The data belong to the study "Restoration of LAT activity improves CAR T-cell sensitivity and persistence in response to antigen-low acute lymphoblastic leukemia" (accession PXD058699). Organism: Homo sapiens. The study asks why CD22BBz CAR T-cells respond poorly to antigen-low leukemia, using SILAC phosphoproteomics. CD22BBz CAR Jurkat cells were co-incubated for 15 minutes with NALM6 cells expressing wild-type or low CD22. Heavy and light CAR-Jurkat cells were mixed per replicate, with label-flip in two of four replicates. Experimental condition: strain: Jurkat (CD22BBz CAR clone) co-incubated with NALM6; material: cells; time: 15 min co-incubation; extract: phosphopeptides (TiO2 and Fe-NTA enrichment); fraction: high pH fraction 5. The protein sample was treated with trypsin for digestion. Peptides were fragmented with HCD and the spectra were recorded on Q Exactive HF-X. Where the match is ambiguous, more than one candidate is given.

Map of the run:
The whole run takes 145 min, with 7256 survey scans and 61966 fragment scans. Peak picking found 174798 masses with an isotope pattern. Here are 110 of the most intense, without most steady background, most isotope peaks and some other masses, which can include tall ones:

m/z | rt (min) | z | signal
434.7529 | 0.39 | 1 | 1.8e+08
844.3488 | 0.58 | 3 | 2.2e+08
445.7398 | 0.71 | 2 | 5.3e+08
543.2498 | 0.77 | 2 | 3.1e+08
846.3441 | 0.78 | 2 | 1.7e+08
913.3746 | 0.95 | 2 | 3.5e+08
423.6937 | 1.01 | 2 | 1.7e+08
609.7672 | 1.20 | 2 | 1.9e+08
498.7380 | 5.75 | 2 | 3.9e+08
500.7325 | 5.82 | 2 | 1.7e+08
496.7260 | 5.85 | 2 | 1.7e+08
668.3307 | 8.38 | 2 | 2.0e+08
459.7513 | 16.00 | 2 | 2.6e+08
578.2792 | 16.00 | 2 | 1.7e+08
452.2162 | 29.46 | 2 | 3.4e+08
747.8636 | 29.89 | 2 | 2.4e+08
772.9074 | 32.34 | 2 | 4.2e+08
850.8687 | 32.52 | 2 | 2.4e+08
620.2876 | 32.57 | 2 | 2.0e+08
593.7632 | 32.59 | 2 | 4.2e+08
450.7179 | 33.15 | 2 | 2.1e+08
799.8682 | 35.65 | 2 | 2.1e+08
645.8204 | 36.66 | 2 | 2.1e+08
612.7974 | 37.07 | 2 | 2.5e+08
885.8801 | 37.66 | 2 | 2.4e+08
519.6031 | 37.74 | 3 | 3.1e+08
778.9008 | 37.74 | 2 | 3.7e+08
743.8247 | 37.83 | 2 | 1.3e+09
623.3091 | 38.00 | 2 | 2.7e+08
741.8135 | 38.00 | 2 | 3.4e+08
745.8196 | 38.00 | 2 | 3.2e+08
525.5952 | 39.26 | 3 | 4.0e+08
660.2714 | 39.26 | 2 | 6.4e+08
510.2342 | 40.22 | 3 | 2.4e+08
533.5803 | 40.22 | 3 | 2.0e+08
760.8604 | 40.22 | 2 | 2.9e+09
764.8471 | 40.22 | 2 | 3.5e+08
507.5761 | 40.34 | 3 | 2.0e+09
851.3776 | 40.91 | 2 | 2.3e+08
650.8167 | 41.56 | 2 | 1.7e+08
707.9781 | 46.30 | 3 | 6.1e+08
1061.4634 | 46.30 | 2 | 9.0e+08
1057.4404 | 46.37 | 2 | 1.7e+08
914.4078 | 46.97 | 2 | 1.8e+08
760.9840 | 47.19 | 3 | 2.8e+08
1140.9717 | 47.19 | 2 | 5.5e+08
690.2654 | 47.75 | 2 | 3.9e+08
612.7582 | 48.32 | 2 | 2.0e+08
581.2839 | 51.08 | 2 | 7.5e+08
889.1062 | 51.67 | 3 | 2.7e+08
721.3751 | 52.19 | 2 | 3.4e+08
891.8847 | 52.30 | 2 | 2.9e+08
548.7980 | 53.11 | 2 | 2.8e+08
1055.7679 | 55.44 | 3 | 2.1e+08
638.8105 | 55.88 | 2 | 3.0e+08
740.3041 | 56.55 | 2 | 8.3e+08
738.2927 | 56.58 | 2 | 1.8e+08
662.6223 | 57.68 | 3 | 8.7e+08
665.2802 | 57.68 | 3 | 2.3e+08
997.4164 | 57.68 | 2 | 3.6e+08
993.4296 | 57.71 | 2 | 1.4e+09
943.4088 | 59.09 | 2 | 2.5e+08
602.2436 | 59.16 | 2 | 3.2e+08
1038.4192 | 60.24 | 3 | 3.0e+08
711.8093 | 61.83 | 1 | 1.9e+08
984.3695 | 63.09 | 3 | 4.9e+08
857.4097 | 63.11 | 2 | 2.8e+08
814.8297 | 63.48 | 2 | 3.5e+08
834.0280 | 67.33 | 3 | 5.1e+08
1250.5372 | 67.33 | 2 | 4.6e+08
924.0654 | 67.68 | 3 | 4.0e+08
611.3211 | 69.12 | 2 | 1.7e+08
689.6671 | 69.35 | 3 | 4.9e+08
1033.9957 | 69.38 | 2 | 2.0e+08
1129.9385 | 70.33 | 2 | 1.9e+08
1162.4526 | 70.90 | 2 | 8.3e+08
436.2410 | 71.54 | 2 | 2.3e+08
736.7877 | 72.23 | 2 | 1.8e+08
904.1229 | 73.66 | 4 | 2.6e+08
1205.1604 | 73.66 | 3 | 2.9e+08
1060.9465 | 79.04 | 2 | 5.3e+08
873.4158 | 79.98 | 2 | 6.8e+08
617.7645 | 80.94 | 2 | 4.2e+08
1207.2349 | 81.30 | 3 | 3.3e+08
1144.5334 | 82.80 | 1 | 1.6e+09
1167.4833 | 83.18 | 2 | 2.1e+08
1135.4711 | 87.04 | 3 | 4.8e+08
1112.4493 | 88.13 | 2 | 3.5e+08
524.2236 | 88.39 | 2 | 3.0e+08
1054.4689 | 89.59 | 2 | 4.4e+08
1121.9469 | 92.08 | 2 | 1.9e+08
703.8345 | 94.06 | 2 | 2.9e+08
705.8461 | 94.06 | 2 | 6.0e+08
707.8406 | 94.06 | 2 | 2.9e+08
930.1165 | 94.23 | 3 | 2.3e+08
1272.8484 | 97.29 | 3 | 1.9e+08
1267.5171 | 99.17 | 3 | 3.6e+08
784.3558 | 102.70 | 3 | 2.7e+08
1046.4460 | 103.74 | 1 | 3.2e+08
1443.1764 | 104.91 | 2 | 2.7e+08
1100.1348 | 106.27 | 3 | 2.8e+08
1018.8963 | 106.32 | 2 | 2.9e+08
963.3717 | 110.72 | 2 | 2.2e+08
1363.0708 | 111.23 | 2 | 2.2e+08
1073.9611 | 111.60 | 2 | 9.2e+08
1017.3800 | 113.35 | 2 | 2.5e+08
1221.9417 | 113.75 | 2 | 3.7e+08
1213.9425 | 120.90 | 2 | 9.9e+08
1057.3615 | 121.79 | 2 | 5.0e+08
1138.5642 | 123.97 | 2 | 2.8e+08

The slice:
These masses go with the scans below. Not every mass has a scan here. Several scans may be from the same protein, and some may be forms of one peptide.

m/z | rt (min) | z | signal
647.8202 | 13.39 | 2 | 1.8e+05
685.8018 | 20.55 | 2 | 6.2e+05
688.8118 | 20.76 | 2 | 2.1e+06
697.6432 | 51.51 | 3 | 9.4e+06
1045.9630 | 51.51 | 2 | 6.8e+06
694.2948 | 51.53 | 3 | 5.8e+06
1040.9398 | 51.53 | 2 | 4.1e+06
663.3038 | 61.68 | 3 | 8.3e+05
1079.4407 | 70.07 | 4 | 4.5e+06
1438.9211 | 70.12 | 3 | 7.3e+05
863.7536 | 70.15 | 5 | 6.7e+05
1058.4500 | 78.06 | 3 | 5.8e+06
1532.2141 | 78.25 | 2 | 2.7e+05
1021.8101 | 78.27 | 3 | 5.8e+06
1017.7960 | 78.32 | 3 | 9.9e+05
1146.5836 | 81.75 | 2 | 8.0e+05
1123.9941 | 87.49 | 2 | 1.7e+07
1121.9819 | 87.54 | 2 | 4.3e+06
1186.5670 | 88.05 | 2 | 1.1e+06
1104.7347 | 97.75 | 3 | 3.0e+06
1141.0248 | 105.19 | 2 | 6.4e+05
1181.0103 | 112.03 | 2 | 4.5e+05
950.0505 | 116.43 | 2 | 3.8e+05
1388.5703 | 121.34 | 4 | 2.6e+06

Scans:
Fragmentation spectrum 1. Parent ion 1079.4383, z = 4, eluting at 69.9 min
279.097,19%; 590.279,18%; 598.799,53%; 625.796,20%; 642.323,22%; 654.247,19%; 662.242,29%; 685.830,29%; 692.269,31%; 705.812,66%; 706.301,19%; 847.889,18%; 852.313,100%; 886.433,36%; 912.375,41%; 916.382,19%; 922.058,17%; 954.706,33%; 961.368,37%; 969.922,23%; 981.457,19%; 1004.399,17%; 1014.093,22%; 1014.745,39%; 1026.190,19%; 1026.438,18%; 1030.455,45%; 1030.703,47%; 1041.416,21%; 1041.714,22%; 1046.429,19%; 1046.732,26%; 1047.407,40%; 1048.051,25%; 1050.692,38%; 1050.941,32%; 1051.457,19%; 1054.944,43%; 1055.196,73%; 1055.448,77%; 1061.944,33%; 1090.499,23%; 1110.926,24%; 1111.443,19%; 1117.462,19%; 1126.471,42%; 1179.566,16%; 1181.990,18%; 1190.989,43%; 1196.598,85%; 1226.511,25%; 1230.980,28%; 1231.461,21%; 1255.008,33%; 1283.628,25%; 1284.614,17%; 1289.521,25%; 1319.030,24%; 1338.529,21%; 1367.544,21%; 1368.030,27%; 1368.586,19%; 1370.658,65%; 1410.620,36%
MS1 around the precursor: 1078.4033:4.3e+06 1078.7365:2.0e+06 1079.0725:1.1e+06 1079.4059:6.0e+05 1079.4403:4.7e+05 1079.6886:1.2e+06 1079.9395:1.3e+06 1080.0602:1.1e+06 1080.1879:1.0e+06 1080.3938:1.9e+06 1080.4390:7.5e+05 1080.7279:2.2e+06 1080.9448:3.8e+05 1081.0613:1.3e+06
Explained peaks:
y8	886.433
y11	1196.598
y11^2+	598.799
y12	1283.628
y12^2+	642.323
y13	1370.658
y13^2+	685.830
y19^2+	1061.944
b6	654.247
b17^2+	961.368
y11-NH3	1179.566
y11-NH3^2+	590.279
b8-H3PO4	852.313
b10-H3PO4	1046.429
b12-H3PO4^2+	692.269
b17-H3PO4^2+	912.375
b19-H3PO4^2+	1004.399
b25-H3PO4^2+	1367.544
p-H3PO4^4+	1054.944
p-H3PO4^4+ isotope	1055.196
p-H3PO4^4+ 2nd isotope	1055.448
Peptide matches:
1. NTADHDES[Phospho]PPRT[Phospho]PTGNAPSSES[Phospho]DIDISSPNVSHDESIAK: 35%
2. NTADHDES[Phospho]PPRT[Phospho]PTGNAPSS[Phospho]ESDIDISSPNVSHDESIAK: 30%
3. NTADHDES[Phospho]PPRT[Phospho]PTGNAPS[Phospho]SESDIDISSPNVSHDESIAK: 15%
These differ only in where the modification sits.

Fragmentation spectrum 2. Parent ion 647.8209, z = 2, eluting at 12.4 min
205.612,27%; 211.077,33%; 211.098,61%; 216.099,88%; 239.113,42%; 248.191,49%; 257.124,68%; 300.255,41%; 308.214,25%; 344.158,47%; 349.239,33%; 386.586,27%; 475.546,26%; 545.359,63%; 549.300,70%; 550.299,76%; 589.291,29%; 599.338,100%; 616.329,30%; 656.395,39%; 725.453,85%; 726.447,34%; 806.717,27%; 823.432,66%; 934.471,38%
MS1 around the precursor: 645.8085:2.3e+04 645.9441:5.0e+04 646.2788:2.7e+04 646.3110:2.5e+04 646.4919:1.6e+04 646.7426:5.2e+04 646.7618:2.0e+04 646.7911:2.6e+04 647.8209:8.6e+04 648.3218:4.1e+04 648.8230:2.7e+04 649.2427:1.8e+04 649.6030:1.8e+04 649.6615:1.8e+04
Explained peaks:
y2	248.191
y3	349.239
y5	545.359
y7	823.432
b2	216.099
b3	344.158
y7-H3PO4	725.453
Peptide matches:
1. SQQQPT[Phospho]PVTPK[Label:2H(4)]: 99%

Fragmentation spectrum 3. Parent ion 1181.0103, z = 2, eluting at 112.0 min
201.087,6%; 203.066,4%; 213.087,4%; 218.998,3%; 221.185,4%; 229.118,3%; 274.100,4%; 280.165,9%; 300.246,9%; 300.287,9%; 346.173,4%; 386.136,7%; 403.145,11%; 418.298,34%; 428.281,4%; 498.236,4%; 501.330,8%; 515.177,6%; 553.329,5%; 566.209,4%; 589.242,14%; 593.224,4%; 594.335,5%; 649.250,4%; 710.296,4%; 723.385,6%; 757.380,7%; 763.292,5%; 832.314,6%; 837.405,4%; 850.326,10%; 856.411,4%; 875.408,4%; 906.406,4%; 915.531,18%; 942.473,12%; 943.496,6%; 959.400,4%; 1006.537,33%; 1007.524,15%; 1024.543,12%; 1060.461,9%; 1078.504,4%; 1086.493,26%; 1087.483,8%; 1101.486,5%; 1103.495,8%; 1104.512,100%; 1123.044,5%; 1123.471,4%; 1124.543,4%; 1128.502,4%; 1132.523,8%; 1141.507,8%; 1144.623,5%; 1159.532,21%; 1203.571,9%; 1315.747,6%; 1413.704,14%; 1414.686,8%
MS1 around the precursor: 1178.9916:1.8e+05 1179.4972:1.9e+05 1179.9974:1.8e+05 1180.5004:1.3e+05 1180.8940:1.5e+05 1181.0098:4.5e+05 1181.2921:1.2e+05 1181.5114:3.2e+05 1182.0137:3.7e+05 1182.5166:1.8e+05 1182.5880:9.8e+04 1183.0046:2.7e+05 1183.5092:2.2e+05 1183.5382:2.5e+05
Explained peaks:
y4	418.298
y7	906.406
y9	1104.512
y10	1203.571
y12	1413.704
b2	203.066
b3	274.100
b4	403.145
b5	566.209
y5-H3PO4	501.330
y9-H3PO4	1006.537
y9-H2O	1086.493
y9-NH3	1087.483
y12-H3PO4	1315.747
y19-H2O^2+	1128.502
b6-H2O	649.250
b7-H2O	763.292
b8-H3PO4	850.326
b10-H3PO4	1060.461
b11-H3PO4	1159.532
internal AE	201.087
internal PTF	346.173
Peptide matches:
1. SDAEYTNS[Phospho]PLVPTFC[Carbamidomethyl]T[Phospho]PGLK[Label:2H(4)]: 70%
2. SDAEYT[Phospho]NSPLVPTFC[Carbamidomethyl]T[Phospho]PGLK[Label:2H(4)]: 30%
These differ only in where the modification sits.

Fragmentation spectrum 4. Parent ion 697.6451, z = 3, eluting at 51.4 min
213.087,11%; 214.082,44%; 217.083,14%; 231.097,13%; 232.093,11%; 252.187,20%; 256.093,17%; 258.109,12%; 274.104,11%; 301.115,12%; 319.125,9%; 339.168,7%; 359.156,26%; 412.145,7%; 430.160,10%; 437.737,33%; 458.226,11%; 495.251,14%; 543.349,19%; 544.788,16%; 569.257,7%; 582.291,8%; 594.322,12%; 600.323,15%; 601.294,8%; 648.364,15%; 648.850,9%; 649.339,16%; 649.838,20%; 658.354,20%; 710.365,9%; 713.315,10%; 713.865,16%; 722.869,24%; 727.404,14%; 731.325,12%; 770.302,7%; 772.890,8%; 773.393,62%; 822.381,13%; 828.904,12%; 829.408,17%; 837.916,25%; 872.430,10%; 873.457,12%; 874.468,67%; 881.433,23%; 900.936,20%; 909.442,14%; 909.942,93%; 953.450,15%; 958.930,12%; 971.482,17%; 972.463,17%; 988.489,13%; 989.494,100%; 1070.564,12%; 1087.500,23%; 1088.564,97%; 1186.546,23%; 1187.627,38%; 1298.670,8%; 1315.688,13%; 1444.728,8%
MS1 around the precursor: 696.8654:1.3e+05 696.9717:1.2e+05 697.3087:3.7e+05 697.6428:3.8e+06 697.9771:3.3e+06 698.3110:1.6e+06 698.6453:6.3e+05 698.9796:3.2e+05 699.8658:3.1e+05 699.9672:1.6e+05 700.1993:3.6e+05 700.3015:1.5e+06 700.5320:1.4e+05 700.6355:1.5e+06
Explained peaks:
y2	252.187
y4	543.349
y9	1186.546
y13^2+	822.381
y16^2+	958.930
b3	232.093
b4	319.125
y6-H3PO4	727.404
y7-H3PO4	874.468
y7-H3PO4^2+	437.737
y8-H3PO4	989.494
y8-H3PO4^2+	495.251
y9-H3PO4	1088.564
y9-H3PO4^2+	544.788
y10-H3PO4	1187.627
y10-H3PO4^2+	594.322
y11-H3PO4	1315.688
y11-H3PO4^2+	658.354
y12-H3PO4	1444.728
y12-H3PO4^2+	722.869
y13-H3PO4^2+	773.393
y14-H3PO4^2+	837.916
y15-H3PO4^2+	881.433
y16-H3PO4^2+	909.942
y17-H3PO4^2+	953.450
b3-H2O	214.082
b4-H2O	301.115
b5-H2O	430.160
internal ET-H2O	213.087
internal SE	217.083
internal ET	231.097
internal GSE-H2O	256.093
internal EQ	258.109
internal GSE	274.104
internal TEQ	359.156
internal TEQV	458.226
Peptide matches:
1. SSGSETEQVVDFS[Phospho]DR[Label:13C(6)]ETK[Label:2H(4)]: 98%

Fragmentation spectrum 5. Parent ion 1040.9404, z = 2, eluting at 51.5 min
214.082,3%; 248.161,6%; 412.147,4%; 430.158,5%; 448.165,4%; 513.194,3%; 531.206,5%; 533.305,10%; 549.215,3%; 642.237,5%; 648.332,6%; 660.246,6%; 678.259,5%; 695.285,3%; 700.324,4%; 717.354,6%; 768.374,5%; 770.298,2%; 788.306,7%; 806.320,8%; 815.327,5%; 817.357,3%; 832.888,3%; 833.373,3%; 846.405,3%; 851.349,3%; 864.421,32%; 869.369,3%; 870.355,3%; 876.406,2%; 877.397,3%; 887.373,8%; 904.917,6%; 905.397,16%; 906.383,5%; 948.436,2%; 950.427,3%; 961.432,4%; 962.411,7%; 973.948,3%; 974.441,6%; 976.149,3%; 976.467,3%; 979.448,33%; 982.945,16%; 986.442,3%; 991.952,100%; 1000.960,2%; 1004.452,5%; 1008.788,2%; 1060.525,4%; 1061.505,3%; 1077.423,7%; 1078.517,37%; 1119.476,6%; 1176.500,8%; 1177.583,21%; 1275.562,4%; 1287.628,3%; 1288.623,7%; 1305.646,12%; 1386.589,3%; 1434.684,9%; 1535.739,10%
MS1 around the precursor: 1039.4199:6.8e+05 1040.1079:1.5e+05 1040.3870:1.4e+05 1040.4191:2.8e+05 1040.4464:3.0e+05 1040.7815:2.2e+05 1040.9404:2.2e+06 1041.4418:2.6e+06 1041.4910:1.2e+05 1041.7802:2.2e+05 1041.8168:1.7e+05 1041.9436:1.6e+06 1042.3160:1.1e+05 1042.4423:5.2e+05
Against scan 4, the neutral mass is about 10.05 Da lighter. Shifted by that mass, divided by the ion's charge: that scan's y4 to 533.305, y9 to 1176.500, y13^2+ to 817.357.
Explained peaks:
y2	248.161
y4	533.305
y5	648.332
y6	815.327
y7	962.411
y8	1077.423
y9	1176.500
y10	1275.562
y13^2+	817.357
b5	448.165
b6	549.215
b7	678.259
b8	806.320
b9	905.397
b10	1004.452
b11	1119.476
y6-H3PO4	717.354
y7-H3PO4	864.421
y8-H3PO4	979.448
y9-H3PO4	1078.517
y10-H3PO4	1177.583
y11-H3PO4	1305.646
y11-NH3	1386.589
y12-H3PO4	1434.684
y13-H3PO4	1535.739
y13-H3PO4^2+	768.374
y14-H3PO4^2+	832.888
y15-H3PO4^2+	876.406
y16-H3PO4^2+	904.917
y17-H3PO4^2+	948.436
b3-H2O	214.082
b5-H2O	430.158
b6-H2O	531.206
b7-H2O	660.246
b8-H2O	788.306
b9-H2O	887.373
b10-H2O	986.442
p-H3PO4^2+	991.952
Peptide matches:
1. SSGSETEQVVDFS[Phospho]DRETK: 99%

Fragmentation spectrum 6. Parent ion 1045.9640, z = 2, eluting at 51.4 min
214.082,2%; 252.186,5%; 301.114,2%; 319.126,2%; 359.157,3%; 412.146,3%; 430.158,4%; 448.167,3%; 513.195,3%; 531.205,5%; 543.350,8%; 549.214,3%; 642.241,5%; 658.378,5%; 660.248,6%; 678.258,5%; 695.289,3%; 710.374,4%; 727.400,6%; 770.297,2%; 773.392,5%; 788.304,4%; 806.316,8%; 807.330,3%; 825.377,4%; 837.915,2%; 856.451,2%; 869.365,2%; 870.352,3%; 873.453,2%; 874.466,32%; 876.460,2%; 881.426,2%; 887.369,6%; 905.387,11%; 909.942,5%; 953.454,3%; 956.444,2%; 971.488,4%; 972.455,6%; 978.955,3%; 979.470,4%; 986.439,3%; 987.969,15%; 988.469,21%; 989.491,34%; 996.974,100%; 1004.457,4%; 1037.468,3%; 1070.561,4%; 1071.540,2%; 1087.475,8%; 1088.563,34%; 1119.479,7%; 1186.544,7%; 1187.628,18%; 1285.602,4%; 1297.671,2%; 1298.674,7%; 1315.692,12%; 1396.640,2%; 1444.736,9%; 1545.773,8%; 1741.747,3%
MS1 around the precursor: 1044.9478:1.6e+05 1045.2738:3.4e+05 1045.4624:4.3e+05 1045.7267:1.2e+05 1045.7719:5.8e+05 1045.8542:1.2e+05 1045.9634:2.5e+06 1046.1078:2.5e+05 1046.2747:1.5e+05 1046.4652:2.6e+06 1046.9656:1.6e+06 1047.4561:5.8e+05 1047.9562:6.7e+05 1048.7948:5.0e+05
Same neutral mass as scan 4, at another charge and at about the same time. The peaks in common include that scan's b4, y2, y4 and y9.
Explained peaks:
y2	252.186
y4	543.350
y5	658.378
y6	825.377
y7	972.455
y8	1087.475
y9	1186.544
y10	1285.602
b4	319.126
b5	448.167
b6	549.214
b7	678.258
b8	806.316
b9	905.387
b10	1004.457
b11	1119.479
y6-H3PO4	727.400
y7-H3PO4	874.466
y8-H3PO4	989.491
y9-H3PO4	1088.563
y10-H3PO4	1187.628
y11-H3PO4	1315.692
y11-NH3	1396.640
y12-H3PO4	1444.736
y13-H3PO4	1545.773
y13-H3PO4^2+	773.392
y14-H3PO4^2+	837.915
y15-H3PO4^2+	881.426
y16-H3PO4^2+	909.942
y17-H3PO4^2+	953.454
b3-H2O	214.082
b4-H2O	301.114
b5-H2O	430.158
b6-H2O	531.205
b7-H2O	660.248
b8-H2O	788.304
b9-H2O	887.369
b10-H2O	986.439
b16-H3PO4	1741.747
p-H3PO4^2+	996.974
internal TEQ	359.157
Peptide matches:
1. SSGSETEQVVDFS[Phospho]DR[Label:13C(6)]ETK[Label:2H(4)]: 99%

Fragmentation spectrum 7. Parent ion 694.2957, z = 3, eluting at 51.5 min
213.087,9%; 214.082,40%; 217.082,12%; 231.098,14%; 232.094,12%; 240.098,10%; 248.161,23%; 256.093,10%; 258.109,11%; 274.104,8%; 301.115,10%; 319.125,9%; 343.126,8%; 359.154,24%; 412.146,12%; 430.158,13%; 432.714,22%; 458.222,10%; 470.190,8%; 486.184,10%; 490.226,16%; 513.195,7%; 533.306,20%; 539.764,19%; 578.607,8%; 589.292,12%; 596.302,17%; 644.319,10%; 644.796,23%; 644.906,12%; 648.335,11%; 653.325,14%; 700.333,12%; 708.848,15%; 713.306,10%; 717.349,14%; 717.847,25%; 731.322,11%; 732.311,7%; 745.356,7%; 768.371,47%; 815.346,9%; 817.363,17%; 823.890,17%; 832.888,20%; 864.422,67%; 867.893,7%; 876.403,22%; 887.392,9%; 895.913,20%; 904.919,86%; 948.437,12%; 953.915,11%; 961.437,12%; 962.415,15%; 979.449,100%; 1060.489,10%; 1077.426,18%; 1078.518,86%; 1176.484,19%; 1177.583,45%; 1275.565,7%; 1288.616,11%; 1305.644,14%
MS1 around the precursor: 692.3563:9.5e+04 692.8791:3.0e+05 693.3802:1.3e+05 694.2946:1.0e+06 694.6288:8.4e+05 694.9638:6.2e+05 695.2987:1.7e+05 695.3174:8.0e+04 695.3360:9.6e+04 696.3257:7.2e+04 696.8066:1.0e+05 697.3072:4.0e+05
The same neutral mass as scan 5, at another charge and at about the same time. Recurring here: that scan's y2, y4, y5, y8, y9, y10 and y13^2+.
Explained peaks:
y2	248.161
y4	533.306
y5	648.335
y8	1077.426
y9	1176.484
y10	1275.565
y13^2+	817.363
y16^2+	953.915
b3	232.094
b4	319.125
y6-H3PO4	717.349
y7-H3PO4	864.422
y7-H3PO4^2+	432.714
y8-H3PO4	979.449
y8-H3PO4^2+	490.226
y9-H3PO4	1078.518
y9-H3PO4^2+	539.764
y10-H3PO4	1177.583
y10-H3PO4^2+	589.292
y11-H3PO4	1305.644
y11-H3PO4^2+	653.325
y12-H3PO4^2+	717.847
y13-H3PO4^2+	768.371
y14-H3PO4^2+	832.888
y15-H3PO4^2+	876.403
y16-H3PO4^2+	904.919
y17-H3PO4^2+	948.437
b3-H2O	214.082
b4-H2O	301.115
b5-H2O	430.158
internal ET-H2O	213.087
internal SE	217.082
internal ET	231.098
internal EQ-H2O	240.098
internal GSE-H2O	256.093
internal EQ	258.109
internal GSE	274.104
Peptide matches:
1. SSGSETEQVVDFS[Phospho]DRETK: 99%

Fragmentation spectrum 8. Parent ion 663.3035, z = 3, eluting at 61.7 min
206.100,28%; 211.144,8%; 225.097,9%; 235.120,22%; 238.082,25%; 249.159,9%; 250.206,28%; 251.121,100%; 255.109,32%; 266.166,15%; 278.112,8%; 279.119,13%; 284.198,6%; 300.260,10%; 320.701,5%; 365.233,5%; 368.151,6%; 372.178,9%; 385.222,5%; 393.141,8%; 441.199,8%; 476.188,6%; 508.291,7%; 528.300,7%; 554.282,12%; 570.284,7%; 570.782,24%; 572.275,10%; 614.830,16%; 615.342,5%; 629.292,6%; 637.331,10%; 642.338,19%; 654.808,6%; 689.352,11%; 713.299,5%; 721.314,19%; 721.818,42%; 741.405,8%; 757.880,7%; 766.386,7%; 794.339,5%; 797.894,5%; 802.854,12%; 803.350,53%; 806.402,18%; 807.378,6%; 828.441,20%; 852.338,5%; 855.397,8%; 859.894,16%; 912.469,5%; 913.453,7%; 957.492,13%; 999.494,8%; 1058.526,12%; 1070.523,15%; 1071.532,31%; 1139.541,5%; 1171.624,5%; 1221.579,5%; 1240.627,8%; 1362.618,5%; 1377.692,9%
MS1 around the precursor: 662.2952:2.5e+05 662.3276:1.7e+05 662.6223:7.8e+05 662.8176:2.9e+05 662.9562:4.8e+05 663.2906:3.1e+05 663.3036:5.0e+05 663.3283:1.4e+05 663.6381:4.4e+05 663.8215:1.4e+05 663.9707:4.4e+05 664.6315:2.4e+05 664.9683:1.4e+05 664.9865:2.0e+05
Explained peaks:
y2	250.206
y3	365.233
y4	528.300
y5	642.338
y6	741.405
y7	828.441
y8	957.492
y9	1058.526
y10	1171.624
y14^2+	855.397
b2	279.119
y11-H3PO4	1240.627
y12-H3PO4	1377.692
y12-H3PO4^2+	689.352
y13-H3PO4^2+	757.880
y14-H3PO4^2+	806.402
b12-H3PO4	1362.618
a2	251.121
internal PHH	372.178
internal NYD	393.141
Peptide matches:
1. MFPHHS[Phospho]ITESVNYDVK[Label:2H(4)]: 95%

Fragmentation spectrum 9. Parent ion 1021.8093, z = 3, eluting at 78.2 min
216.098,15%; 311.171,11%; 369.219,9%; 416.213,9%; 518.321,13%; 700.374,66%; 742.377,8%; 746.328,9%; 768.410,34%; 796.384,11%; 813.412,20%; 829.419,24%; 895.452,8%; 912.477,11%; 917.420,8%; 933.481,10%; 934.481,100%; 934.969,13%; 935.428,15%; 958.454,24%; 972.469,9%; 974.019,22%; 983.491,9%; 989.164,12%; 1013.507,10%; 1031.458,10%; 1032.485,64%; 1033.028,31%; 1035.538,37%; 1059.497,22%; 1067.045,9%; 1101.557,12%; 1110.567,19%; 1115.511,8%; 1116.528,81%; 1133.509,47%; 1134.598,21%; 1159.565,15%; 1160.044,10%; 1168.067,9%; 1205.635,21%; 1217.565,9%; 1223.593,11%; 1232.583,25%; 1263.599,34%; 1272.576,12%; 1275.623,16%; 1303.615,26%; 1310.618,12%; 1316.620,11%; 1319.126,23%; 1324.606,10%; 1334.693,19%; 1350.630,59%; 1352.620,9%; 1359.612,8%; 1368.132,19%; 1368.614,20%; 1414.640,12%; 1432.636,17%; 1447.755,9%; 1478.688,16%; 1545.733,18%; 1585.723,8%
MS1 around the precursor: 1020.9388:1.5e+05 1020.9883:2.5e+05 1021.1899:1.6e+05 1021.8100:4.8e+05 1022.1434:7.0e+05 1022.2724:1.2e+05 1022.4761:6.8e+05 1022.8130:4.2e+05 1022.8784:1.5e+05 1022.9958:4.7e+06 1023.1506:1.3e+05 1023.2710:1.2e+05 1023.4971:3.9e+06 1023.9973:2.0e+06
Explained peaks:
y3	369.219
y6	700.374
y7	829.419
y8	958.454
y9	1059.497
y10	1116.528
y11	1263.599
y12	1350.630
y13	1478.688
y14^2+	796.384
y16^2+	934.481
y20^2+	1159.565
y23^2+	1324.606
y24^2+	1368.132
b4	416.213
b7	746.328
b14	1585.723
y19-H3PO4^2+	1067.045
y20-H3PO4^2+	1110.567
y21-H3PO4^2+	1168.067
y22-NH3^2+	1272.576
y23-H3PO4^2+	1275.623
y24-H3PO4^2+	1319.126
y24-NH3^2+	1359.612
b3-H2O	311.171
b23-H3PO4^2+	1217.565
p-H3PO4^3+	989.164
internal SQ	216.098
Peptide matches:
1. LSQSSQDSS[Phospho]PVR[Label:13C(6)]NLQSFGTEEPAYSTR[Label:13C(6)]: 95%

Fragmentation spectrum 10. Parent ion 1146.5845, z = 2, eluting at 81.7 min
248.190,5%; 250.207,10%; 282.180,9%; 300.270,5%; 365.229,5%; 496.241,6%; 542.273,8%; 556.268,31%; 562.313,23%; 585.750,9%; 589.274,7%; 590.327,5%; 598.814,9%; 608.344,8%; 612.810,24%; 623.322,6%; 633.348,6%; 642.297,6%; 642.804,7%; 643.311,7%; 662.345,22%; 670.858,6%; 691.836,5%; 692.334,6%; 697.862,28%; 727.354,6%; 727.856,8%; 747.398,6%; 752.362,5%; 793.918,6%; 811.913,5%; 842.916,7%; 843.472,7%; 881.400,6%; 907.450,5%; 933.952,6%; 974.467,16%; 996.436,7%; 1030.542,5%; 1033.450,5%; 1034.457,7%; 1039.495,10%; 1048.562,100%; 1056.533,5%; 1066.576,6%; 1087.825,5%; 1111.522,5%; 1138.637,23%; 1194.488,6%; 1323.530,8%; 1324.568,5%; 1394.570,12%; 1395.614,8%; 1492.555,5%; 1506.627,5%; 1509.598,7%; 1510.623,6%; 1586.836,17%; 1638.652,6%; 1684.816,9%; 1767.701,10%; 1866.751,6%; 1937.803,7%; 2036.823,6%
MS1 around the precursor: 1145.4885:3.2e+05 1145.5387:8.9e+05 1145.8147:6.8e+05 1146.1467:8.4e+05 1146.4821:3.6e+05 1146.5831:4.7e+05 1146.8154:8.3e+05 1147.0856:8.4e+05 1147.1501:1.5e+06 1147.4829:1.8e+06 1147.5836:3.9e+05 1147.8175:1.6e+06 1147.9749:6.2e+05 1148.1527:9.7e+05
Explained peaks:
y5	562.313
y6	633.348
y8	843.472
y11	1138.637
y16	1684.816
y16^2+	842.916
b7	608.344
y16-H3PO4	1586.836
y16-H3PO4^2+	793.918
b7-H2O	590.327
b12-H3PO4	1056.533
Peptide matches:
1. GPAAPLTPGPQS[Phospho]PPTPLAPGQEK[Label:2H(4)]: 60%

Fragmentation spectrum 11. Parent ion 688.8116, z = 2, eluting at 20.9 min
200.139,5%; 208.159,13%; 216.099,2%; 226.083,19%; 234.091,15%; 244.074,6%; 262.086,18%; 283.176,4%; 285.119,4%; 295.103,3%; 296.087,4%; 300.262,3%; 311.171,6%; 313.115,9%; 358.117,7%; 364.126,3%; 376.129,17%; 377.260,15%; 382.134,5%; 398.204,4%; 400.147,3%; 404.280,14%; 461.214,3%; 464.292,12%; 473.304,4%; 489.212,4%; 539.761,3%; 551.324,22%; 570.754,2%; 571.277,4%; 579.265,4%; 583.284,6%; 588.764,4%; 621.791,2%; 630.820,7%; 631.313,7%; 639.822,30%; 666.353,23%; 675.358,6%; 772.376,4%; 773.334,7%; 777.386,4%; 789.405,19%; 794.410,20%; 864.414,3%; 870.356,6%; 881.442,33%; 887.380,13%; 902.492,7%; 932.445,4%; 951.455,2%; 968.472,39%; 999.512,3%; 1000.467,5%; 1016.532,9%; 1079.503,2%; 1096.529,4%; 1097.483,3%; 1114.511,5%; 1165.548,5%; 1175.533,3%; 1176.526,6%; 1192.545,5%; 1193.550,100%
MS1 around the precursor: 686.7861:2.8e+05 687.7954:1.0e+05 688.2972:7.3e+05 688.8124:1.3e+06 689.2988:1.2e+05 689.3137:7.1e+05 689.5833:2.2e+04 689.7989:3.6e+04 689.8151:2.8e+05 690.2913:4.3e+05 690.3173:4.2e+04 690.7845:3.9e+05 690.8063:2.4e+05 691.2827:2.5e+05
Explained peaks:
y3	377.260
y4	464.292
y5	551.324
y6	666.353
y7	794.410
y8	881.442
y9	968.472
y10	1096.529
y7-NH3	777.386
y8-NH3	864.414
y9-NH3	951.455
y10-NH3	1079.503
y10-H2O^2+	539.761
y11-H3PO4	1165.548
y11-H3PO4^2+	583.284
b3-H3PO4	311.171
b4-H3PO4	398.204
p-H3PO4^2+	639.822
Peptide matches:
1. LS[Phospho]QSSQDSSPVR[Label:13C(6)]: 99%

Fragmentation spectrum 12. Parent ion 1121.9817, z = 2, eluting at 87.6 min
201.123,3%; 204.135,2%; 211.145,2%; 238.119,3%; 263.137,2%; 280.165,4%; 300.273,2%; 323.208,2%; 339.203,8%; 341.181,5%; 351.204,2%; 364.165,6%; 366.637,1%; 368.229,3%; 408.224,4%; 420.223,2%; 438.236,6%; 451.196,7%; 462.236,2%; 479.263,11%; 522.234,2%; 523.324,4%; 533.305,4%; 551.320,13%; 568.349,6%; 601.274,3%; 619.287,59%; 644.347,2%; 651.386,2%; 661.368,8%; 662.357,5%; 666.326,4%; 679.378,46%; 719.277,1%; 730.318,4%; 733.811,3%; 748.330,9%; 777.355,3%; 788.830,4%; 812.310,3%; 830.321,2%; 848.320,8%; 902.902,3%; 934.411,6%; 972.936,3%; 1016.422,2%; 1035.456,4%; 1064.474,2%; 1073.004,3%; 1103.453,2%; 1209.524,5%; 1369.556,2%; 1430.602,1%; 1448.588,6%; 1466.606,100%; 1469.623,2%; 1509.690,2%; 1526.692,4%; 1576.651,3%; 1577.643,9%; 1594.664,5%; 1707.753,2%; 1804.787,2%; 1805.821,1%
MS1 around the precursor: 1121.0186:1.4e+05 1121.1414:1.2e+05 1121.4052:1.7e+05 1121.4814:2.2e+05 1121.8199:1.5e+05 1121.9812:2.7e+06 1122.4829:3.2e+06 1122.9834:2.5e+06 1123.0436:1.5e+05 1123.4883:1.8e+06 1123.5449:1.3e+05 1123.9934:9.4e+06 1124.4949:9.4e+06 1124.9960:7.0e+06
Explained peaks:
y2	204.135
y3	364.165
y4	451.196
y5	522.234
y6	619.287
y7	748.330
y8	934.411
y9	1035.456
y11	1209.524
y12	1369.556
y13	1466.606
y13^2+	733.811
y14	1594.664
y15	1707.753
y16	1804.787
y16^2+	902.902
b2	201.123
b7	777.355
y6-H2O	601.274
y7-H2O	730.318
y13-H2O	1448.588
y14-H2O	1576.651
y14-NH3	1577.643
y14-H2O^2+	788.830
y18-H3PO4^2+	972.936
b4-H3PO4	341.181
b5-H3PO4	438.236
b6-H3PO4	551.320
b7-H3PO4	679.378
b9-H2O	1016.422
b10-H2O	1103.453
b14-H3PO4	1526.692
internal PL	211.145
internal PLQ	339.203
internal PC[Carbamidomethyl]SSTW	719.277
Peptide matches:
1. SLAS[Phospho]PLQPC[Carbamidomethyl]SSTWEPASC[Carbamidomethyl]GK: 99%

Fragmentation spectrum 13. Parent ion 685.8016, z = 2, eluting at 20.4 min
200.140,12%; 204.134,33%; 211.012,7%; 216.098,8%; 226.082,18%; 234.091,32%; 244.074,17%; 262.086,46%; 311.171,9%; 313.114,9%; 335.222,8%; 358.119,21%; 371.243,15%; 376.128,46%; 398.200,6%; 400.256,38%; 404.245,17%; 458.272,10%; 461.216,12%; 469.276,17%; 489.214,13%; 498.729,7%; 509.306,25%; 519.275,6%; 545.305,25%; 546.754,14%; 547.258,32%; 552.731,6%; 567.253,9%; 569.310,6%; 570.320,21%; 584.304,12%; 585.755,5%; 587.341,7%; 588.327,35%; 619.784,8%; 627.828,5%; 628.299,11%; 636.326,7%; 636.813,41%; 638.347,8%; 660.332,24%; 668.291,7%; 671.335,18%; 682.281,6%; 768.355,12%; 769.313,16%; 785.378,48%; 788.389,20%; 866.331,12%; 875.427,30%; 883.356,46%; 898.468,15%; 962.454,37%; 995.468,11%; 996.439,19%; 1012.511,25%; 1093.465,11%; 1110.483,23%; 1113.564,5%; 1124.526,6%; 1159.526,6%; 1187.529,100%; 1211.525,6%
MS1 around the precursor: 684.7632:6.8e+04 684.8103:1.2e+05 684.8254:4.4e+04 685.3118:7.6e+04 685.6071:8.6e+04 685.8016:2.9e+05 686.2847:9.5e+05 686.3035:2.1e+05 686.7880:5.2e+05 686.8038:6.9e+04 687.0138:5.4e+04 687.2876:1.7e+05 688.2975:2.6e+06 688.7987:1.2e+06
Against scan 11, this peptide measures about 6.02 Da lighter. Moved by the same mass: scan 11's y3 to 371.243, y4 to 458.272, y5 to 545.305, y6 to 660.332, y7 to 788.389.
Explained peaks:
y3	371.243
y4	458.272
y5	545.305
y6	660.332
y7	788.389
y8	875.427
y9	962.454
y11-H3PO4	1159.526
b3-H3PO4	311.171
b4-H3PO4	398.200
p-H3PO4^2+	636.813
Peptide matches:
1. LS[Phospho]QSSQDSSPVR: 95%

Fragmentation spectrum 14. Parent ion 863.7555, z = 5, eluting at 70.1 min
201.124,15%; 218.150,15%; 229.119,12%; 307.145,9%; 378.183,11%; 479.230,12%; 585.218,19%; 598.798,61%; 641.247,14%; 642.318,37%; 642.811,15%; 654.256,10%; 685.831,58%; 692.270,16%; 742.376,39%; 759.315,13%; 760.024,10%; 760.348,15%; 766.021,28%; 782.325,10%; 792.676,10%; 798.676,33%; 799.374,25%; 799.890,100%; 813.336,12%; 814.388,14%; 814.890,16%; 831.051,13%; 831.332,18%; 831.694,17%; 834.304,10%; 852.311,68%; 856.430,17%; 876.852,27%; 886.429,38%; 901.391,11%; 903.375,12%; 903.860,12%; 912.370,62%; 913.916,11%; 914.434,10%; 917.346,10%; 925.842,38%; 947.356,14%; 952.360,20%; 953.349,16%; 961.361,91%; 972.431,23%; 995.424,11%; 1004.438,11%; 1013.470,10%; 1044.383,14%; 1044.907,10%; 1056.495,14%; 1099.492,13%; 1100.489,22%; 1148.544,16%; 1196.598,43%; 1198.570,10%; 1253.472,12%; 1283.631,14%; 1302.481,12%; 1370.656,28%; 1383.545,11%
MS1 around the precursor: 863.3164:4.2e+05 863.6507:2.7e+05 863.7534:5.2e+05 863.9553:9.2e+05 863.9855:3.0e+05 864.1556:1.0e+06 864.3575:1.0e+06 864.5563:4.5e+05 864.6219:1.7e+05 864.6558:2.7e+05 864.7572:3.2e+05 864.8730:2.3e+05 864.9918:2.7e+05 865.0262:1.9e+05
Explained peaks:
y2	218.150
y8	886.429
y11	1196.598
y11^2+	598.798
y12	1283.631
y12^2+	642.318
y13	1370.656
y13^2+	685.831
y14^2+	742.376
y15^2+	799.890
y16^2+	856.430
y22^3+	798.676
b6	654.256
b16^2+	925.842
b17^2+	961.361
b17^3+	641.247
y2-NH3	201.124
y19-NH3^2+	1013.470
y20-H3PO4^2+	1056.495
y22-H3PO4^2+	1148.544
b8-H3PO4	852.311
b12-H3PO4	1383.545
b12-H3PO4^2+	692.270
b16-H3PO4^2+	876.852
b16-NH3^2+	917.346
b17-H3PO4^2+	912.370
b17-H2O^2+	952.360
b19-H2O^2+	1044.383
b19-NH3^2+	1044.907
b23-H3PO4^2+	1253.472
internal DI	229.119
Peptide matches:
1. NTADHDES[Phospho]PPRT[Phospho]PTGNAPSS[Phospho]ESDIDISSPNVSHDESIAK: 45%
2. NTADHDES[Phospho]PPRT[Phospho]PTGNAPSSES[Phospho]DIDISSPNVSHDESIAK: 25%
3. NTADHDES[Phospho]PPRT[Phospho]PTGNAPS[Phospho]SESDIDISSPNVSHDESIAK: 10%
These differ only in where the modification sits.

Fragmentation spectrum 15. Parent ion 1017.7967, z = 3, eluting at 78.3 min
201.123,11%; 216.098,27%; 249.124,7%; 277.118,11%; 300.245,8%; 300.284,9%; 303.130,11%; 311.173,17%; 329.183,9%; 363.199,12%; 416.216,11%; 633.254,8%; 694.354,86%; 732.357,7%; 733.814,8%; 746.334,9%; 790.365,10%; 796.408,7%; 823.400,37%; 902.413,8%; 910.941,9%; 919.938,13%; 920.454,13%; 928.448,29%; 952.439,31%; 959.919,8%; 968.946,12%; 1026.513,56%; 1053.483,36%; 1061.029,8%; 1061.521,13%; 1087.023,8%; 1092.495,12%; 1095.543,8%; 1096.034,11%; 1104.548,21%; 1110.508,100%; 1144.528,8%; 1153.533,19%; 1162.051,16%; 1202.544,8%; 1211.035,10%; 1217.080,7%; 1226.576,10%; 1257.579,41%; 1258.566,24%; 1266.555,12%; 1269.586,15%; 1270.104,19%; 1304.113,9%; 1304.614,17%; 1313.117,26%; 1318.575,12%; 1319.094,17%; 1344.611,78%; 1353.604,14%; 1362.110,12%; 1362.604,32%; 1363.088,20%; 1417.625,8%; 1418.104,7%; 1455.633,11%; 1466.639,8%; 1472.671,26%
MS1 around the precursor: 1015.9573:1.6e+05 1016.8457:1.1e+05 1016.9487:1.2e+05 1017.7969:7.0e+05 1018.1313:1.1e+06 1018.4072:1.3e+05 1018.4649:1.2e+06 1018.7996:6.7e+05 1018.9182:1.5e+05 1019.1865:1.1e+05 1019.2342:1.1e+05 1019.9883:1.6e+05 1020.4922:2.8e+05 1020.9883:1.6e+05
Relative to scan 9, the neutral mass is about 12.04 Da lighter. Recurring here: that scan's b4 and b7. Shifted by that mass, divided by the ion's charge: that scan's y16^2+ to 928.448, y20^2+ to 1153.533, y23^2+ to 1318.575, y24^2+ to 1362.110.
Explained peaks:
y3	363.199
y6	694.354
y7	823.400
y8	952.439
y9	1053.483
y10	1110.508
y11	1257.579
y12	1344.611
y13	1472.671
y16^2+	928.448
y18^2+	1026.513
y20^2+	1153.533
y21^2+	1211.035
y23^2+	1318.575
y24^2+	1362.110
b2	201.123
b3	329.183
b4	416.216
b7	746.334
b13	1466.639
b13^2+	733.814
b14^2+	790.365
y10-H2O	1092.495
y13-NH3	1455.633
y16-NH3^2+	919.938
y19-H3PO4^2+	1061.029
y20-H3PO4^2+	1104.548
y20-H2O^2+	1144.528
y21-H3PO4^2+	1162.051
y21-NH3^2+	1202.544
y22-NH3^2+	1266.555
y23-H3PO4^2+	1269.586
y24-H3PO4^2+	1313.117
y24-NH3^2+	1353.604
y25-NH3^2+	1417.625
b3-H2O	311.173
internal SQ	216.098
internal SQS	303.130
y24^2+ isotope	1362.604
Peptide matches:
1. LSQSSQDSS[Phospho]PVRNLQSFGTEEPAYSTR: 95%

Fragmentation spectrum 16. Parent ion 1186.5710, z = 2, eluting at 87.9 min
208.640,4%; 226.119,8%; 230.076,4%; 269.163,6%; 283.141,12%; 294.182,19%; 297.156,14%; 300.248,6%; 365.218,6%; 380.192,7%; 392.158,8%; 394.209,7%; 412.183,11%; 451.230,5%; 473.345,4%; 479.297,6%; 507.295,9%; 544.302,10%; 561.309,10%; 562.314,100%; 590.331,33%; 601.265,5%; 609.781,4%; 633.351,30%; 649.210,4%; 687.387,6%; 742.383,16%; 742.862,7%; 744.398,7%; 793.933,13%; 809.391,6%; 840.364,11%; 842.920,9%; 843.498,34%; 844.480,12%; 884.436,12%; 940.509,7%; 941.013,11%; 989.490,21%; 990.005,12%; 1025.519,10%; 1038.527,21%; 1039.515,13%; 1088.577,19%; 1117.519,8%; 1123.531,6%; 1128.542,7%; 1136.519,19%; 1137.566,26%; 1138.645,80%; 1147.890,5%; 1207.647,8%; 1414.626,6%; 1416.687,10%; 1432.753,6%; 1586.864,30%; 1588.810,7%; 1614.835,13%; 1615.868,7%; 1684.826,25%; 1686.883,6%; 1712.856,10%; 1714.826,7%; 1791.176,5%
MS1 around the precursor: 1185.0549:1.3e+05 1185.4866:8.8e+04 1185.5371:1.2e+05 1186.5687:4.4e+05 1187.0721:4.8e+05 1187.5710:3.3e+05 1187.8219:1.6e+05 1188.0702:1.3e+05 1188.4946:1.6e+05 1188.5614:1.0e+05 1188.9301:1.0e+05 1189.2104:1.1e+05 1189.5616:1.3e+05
Explained peaks:
y5	562.314
y6	633.351
y11	1138.645
y16	1684.826
y16^2+	842.920
b3	226.119
b4	297.156
b5	394.209
b6	507.295
y5-H2O	544.302
y11-NH3^2+	561.309
y16-H3PO4	1586.864
y16-H3PO4^2+	793.933
y17-H3PO4^2+	884.436
b7-H3PO4	590.331
b8-H3PO4	687.387
b9-H3PO4	744.398
b12-H3PO4	1136.519
b18-H3PO4	1712.856
a4	269.163
a6	479.297
internal GPQ	283.141
internal PGPQ	380.192
internal PLT[Phospho]	392.158
internal PGQE	412.183
Peptide matches:
1. GPAAPLT[Phospho]PGPQS[Phospho]PPTPLAPGQEK[Label:2H(4)]: 99%

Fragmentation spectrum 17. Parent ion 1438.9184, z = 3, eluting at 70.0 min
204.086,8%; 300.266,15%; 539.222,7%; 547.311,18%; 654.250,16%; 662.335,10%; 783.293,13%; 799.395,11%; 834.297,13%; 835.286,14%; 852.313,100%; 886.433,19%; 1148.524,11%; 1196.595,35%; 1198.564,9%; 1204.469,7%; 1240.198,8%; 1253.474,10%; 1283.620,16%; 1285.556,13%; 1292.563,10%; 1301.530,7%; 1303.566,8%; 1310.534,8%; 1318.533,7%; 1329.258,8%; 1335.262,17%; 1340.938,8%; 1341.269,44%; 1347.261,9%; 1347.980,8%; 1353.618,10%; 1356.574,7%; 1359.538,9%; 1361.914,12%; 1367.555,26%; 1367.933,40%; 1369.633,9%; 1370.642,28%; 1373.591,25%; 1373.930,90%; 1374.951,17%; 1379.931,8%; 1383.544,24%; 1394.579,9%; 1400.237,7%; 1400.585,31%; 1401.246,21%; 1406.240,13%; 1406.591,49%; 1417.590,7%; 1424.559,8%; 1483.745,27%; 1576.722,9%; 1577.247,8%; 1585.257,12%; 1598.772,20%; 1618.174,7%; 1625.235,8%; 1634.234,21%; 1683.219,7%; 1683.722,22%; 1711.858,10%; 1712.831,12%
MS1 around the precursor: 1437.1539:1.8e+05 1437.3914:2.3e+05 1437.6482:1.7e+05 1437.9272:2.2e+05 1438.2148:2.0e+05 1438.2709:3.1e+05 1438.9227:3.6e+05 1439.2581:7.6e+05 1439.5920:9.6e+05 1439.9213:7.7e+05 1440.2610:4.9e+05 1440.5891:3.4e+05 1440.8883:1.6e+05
Explained peaks:
y5	547.311
y6	662.335
y7	799.395
y8	886.433
y11	1196.595
y12	1283.620
y14	1483.745
y15	1598.772
y16	1711.858
b5	539.222
b6	654.250
b7	783.293
y13-NH3	1353.618
y22-H3PO4^2+	1148.524
y31-H3PO4^2+	1634.234
b8-H3PO4	852.313
b12-H3PO4	1383.544
b23-H3PO4^2+	1253.474
Peptide matches:
1. NTADHDES[Phospho]PPRT[Phospho]PTGNAPS[Phospho]SESDIDISSPNVSHDESIAK: 30%
2. NTADHDES[Phospho]PPRT[Phospho]PTGNAPSS[Phospho]ESDIDISSPNVSHDESIAK: 15%
3. NTADHDES[Phospho]PPRT[Phospho]PTGNAPSSES[Phospho]DIDISSPNVSHDESIAK: 15%
4. NTADHDES[Phospho]PPRTPT[Phospho]GNAPS[Phospho]SESDIDISSPNVSHDESIAK: 10%
These differ only in where the modification sits.

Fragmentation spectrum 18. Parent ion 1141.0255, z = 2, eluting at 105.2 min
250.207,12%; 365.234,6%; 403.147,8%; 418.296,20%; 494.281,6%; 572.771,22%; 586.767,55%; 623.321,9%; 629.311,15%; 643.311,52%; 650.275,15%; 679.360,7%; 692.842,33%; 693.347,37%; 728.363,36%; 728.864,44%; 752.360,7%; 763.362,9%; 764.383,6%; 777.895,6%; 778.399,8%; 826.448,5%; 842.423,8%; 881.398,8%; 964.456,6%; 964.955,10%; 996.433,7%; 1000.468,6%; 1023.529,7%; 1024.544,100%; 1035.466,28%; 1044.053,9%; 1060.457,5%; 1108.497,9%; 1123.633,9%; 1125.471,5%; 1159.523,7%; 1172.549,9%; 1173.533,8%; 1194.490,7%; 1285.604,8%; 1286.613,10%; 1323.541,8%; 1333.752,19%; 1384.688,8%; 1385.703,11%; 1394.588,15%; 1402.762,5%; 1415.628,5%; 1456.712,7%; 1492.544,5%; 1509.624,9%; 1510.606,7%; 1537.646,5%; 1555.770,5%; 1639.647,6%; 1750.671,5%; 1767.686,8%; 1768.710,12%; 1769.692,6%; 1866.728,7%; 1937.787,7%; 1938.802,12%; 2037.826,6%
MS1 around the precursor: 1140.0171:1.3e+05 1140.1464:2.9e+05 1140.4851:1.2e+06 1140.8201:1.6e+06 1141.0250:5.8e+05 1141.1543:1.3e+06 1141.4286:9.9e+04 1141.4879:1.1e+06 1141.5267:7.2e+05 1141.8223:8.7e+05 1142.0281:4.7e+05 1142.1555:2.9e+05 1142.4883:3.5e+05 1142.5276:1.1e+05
Explained peaks:
y4	418.296
y7	826.448
y9	1024.544
y12	1333.752
b4	403.147
y13-H3PO4	1402.762
b10-H3PO4	1060.457
b11-H3PO4	1159.523
Peptide matches:
1. SDAEYTNS[Phospho]PLVPTFC[Carbamidomethyl]TPGLK[Label:2H(4)]: 80%

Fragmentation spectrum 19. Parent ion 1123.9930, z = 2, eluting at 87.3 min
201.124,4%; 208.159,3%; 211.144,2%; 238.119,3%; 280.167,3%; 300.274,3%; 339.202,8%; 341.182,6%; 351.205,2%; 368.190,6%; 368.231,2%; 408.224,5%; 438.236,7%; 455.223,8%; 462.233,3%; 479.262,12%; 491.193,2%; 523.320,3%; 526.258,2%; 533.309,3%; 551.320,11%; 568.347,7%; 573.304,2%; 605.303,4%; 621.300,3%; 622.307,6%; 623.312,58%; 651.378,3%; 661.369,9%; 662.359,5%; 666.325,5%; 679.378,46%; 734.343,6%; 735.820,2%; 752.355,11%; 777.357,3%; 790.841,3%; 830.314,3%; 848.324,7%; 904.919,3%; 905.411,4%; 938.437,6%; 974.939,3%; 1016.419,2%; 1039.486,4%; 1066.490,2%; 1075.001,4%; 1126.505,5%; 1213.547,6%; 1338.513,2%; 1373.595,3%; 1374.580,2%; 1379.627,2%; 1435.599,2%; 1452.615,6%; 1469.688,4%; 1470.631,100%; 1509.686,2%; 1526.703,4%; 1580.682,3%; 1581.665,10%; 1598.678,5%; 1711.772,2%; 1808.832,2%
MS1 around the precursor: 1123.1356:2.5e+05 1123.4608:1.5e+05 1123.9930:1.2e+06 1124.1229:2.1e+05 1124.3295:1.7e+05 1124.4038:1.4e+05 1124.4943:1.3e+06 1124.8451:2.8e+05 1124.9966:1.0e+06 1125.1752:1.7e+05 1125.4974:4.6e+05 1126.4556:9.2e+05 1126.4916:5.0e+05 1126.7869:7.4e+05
Relative to scan 12, this peptide measures about 4.02 Da heavier. The peaks in common include that scan's b2 and b7. Moved by the same mass: that scan's y2 to 208.159, y3 to 368.190, y4 to 455.223, y5 to 526.258, y6 to 623.312.
Explained peaks:
y2	208.159
y3	368.190
y4	455.223
y5	526.258
y6	623.312
y7	752.355
y8	938.437
y9	1039.486
y10	1126.505
y11	1213.547
y13	1470.631
y13^2+	735.820
y14	1598.678
y15	1711.772
y16	1808.832
y16^2+	904.919
b2	201.124
b7	777.357
y6-H2O	605.303
y7-H2O	734.343
y13-H2O	1452.615
y14-H2O	1580.682
y14-NH3	1581.665
y14-H2O^2+	790.841
y18-H3PO4^2+	974.939
b4-H3PO4	341.182
b5-H3PO4	438.236
b6-H3PO4	551.320
b7-H3PO4	679.378
b9-H2O	1016.419
b14-H3PO4	1526.703
p-H3PO4^2+	1075.001
internal PL	211.144
internal PLQ	339.202
Peptide matches:
1. SLAS[Phospho]PLQPC[Carbamidomethyl]SSTWEPASC[Carbamidomethyl]GK[Label:2H(4)]: 98%

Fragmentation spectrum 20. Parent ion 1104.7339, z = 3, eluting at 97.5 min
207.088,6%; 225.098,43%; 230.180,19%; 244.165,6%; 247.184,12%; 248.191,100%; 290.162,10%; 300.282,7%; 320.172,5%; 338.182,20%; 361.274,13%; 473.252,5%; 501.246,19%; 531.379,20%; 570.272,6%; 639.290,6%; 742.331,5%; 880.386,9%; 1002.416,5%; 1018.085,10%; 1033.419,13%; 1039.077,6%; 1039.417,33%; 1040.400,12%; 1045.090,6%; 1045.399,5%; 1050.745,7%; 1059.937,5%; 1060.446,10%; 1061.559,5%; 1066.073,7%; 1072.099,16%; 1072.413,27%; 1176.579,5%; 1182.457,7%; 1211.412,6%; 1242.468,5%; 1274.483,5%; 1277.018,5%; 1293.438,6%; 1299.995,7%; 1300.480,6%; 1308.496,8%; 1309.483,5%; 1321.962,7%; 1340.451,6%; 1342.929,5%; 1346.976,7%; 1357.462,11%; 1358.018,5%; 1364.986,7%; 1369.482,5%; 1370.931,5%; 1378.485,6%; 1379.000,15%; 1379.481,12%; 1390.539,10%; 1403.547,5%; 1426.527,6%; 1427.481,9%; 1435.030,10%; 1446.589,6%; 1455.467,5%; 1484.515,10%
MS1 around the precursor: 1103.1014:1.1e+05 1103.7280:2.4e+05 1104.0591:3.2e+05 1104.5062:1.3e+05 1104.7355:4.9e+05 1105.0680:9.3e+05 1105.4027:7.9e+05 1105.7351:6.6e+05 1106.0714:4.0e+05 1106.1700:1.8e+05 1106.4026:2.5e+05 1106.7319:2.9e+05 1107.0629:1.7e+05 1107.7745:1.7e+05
Explained peaks:
y2	248.191
y3	361.274
y5	531.379
y9	1061.559
y10	1176.579
y12^2+	742.331
y14^2+	880.386
y16^2+	1002.416
y17^2+	1059.937
b2	225.098
b3	338.182
b4	501.246
y2-H2O	230.180
b2-H2O	207.088
b3-H2O	320.172
b5-H3PO4	570.272
b11-H3PO4	1340.451
b12-H3PO4	1455.467
b22-H3PO4^2+	1370.931
b23-H3PO4^2+	1427.481
a4	473.252
y17^2+ isotope	1060.446
Peptide matches:
1. HSIYS[Phospho]S[Phospho]DEDDEDFEM[Oxidation]C[Carbamidomethyl]DHDYDGLLPK[Label:2H(4)]: 99%

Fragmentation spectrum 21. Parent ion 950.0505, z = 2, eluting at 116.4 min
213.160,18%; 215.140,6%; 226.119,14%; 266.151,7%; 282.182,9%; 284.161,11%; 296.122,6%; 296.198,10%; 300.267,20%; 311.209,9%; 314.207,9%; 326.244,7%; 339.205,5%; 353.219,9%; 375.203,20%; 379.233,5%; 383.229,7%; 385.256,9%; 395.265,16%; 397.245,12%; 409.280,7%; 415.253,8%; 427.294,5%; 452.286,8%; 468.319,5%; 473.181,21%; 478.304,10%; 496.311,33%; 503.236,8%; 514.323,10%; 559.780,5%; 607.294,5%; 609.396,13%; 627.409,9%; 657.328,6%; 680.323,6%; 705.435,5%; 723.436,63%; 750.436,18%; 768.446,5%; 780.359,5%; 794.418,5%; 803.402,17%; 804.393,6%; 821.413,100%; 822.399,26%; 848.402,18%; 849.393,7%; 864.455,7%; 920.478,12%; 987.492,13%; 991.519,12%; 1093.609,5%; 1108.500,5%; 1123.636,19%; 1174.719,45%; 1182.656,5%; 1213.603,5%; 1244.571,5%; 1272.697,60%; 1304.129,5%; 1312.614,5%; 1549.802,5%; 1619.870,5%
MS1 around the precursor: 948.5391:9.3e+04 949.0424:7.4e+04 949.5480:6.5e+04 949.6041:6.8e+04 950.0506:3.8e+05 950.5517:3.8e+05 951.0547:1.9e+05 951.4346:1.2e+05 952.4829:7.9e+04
Explained peaks:
y7	821.413
y8	920.478
y9	991.519
y12	1272.697
b2	213.160
b3	326.244
b4	427.294
b5	514.323
b6	627.409
y7-H3PO4	723.436
y7-H2O	803.402
y7-NH3	804.393
y12-H3PO4	1174.719
b4-H2O	409.280
b5-H2O	496.311
b6-H2O	609.396
internal LT	215.140
internal LPA	282.182
internal VLT-H2O	296.198
internal VLT	314.207
internal PALA	353.219
internal LPAL	395.265
internal LTSL	415.253
internal PALAV	452.286
Peptide matches:
1. IVLTSLPALAVPPPTPT[Phospho]K[Label:2H(4)]: 55%
2. IVLTSLPALAVPPPT[Phospho]PTK[Label:2H(4)]: 35%
These differ only in where the modification sits.

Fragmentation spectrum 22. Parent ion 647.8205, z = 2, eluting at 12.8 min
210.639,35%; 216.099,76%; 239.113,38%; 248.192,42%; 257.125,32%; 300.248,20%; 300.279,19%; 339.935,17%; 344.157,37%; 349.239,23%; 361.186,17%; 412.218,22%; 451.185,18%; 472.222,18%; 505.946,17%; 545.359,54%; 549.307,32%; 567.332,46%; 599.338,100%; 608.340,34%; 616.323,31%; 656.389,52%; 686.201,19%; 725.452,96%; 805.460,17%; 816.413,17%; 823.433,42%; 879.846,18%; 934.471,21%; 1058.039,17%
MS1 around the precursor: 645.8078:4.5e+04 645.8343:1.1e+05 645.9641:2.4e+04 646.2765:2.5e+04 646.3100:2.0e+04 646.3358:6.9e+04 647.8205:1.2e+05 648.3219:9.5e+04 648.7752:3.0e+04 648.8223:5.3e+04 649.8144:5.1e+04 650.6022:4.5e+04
The same precursor as scan 2 and at about the same time. The peaks in common include scan 2's b2, b3, y2, y3, y5 and y7.
Explained peaks:
y2	248.192
y3	349.239
y5	545.359
y7	823.433
y7^2+	412.218
b2	216.099
b3	344.157
b4	472.222
y7-H3PO4	725.452
y8-NH3	934.471
internal QQ	257.125
Peptide matches:
1. SQQQPT[Phospho]PVTPK[Label:2H(4)]: 99%

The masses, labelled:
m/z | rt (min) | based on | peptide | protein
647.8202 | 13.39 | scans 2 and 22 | SQQQPT[Phospho]PVTPK[Label:2H(4)] | KAT7
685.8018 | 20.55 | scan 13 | LS[Phospho]QSSQDSSPVR | KAT7
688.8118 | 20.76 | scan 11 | LS[Phospho]QSSQDSSPVR[Label:13C(6)] | KAT7
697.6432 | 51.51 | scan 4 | SSGSETEQVVDFS[Phospho]DR[Label:13C(6)]ETK[Label:2H(4)] | KAT7
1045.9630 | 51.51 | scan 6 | SSGSETEQVVDFS[Phospho]DR[Label:13C(6)]ETK[Label:2H(4)] | KAT7
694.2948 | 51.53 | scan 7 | SSGSETEQVVDFS[Phospho]DRETK | KAT7
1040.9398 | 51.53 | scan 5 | SSGSETEQVVDFS[Phospho]DRETK | KAT7
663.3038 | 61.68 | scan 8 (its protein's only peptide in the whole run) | MFPHHS[Phospho]ITESVNYDVK[Label:2H(4)] | NUP133 (rests on one peptide)
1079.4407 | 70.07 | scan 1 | NTADHDES[Phospho]PPRT[Phospho]PTGNAPSSES[Phospho]DIDISSPNVSHDESIAK (only a guess) | KAT7, if the peptide is right
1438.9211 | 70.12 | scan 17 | NTADHDES[Phospho]PPRT[Phospho]PTGNAPS[Phospho]SESDIDISSPNVSHDESIAK (only a guess) | KAT7, if the peptide is right
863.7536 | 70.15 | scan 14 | NTADHDES[Phospho]PPRT[Phospho]PTGNAPSS[Phospho]ESDIDISSPNVSHDESIAK (only a guess) | KAT7, if the peptide is right
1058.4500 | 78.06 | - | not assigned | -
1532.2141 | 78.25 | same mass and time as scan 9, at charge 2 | LSQSSQDSS[Phospho]PVR[Label:13C(6)]NLQSFGTEEPAYSTR[Label:13C(6)] | KAT7
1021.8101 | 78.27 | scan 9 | LSQSSQDSS[Phospho]PVR[Label:13C(6)]NLQSFGTEEPAYSTR[Label:13C(6)] | KAT7
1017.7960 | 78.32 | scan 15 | LSQSSQDSS[Phospho]PVRNLQSFGTEEPAYSTR | KAT7
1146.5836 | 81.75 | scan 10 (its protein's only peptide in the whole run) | GPAAPLTPGPQS[Phospho]PPTPLAPGQEK[Label:2H(4)] (uncertain) | DEAF1, if the peptide is right (rests on one peptide)
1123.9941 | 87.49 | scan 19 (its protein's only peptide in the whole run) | SLAS[Phospho]PLQPC[Carbamidomethyl]SSTWEPASC[Carbamidomethyl]GK[Label:2H(4)] | MYB (rests on one peptide)
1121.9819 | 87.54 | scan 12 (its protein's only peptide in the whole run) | SLAS[Phospho]PLQPC[Carbamidomethyl]SSTWEPASC[Carbamidomethyl]GK | MYB (rests on one peptide)
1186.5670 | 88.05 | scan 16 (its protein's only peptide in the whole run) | GPAAPLT[Phospho]PGPQS[Phospho]PPTPLAPGQEK[Label:2H(4)] | DEAF1 (rests on one peptide)
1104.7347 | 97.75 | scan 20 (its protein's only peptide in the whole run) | HSIYS[Phospho]S[Phospho]DEDDEDFEM[Oxidation]C[Carbamidomethyl]DHDYDGLLPK[Label:2H(4)] | MYB (rests on one peptide)
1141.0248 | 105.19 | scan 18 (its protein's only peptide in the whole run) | SDAEYTNS[Phospho]PLVPTFC[Carbamidomethyl]TPGLK[Label:2H(4)] (uncertain) | SKA3, if the peptide is right (rests on one peptide)
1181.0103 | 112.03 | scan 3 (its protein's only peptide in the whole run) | SDAEYTNS[Phospho]PLVPTFC[Carbamidomethyl]T[Phospho]PGLK[Label:2H(4)] (site uncertain) | SKA3 (rests on one peptide)
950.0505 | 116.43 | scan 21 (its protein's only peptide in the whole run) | IVLTSLPALAVPPPTPT[Phospho]K[Label:2H(4)] (site uncertain) | DEAF1 (rests on one peptide)
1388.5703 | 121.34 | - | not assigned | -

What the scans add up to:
- Scans 2, 4, 5, 6, 7, 9, 11, 13, 15 and 22: 4 peptides of Histone acetyltransferase KAT7 (KAT7, O95251). These scans cover residues 49-75, 80-90 and 99-116 of its 611 residues. Scans 1, 14 and 17 may belong here too.
- Scans 12, 19 and 20: 2 peptides of Transcriptional activator Myb (MYB, P10242). These scans cover residues 7-32 and 596-615 of its 640 residues.
- Scans 16 and 21: 2 peptides of Deformed epidermal autoregulatory factor 1 homolog (DEAF1, O75398). These scans cover residues 165-187 and 418-435 of its 565 residues. Scan 10 may belong here too.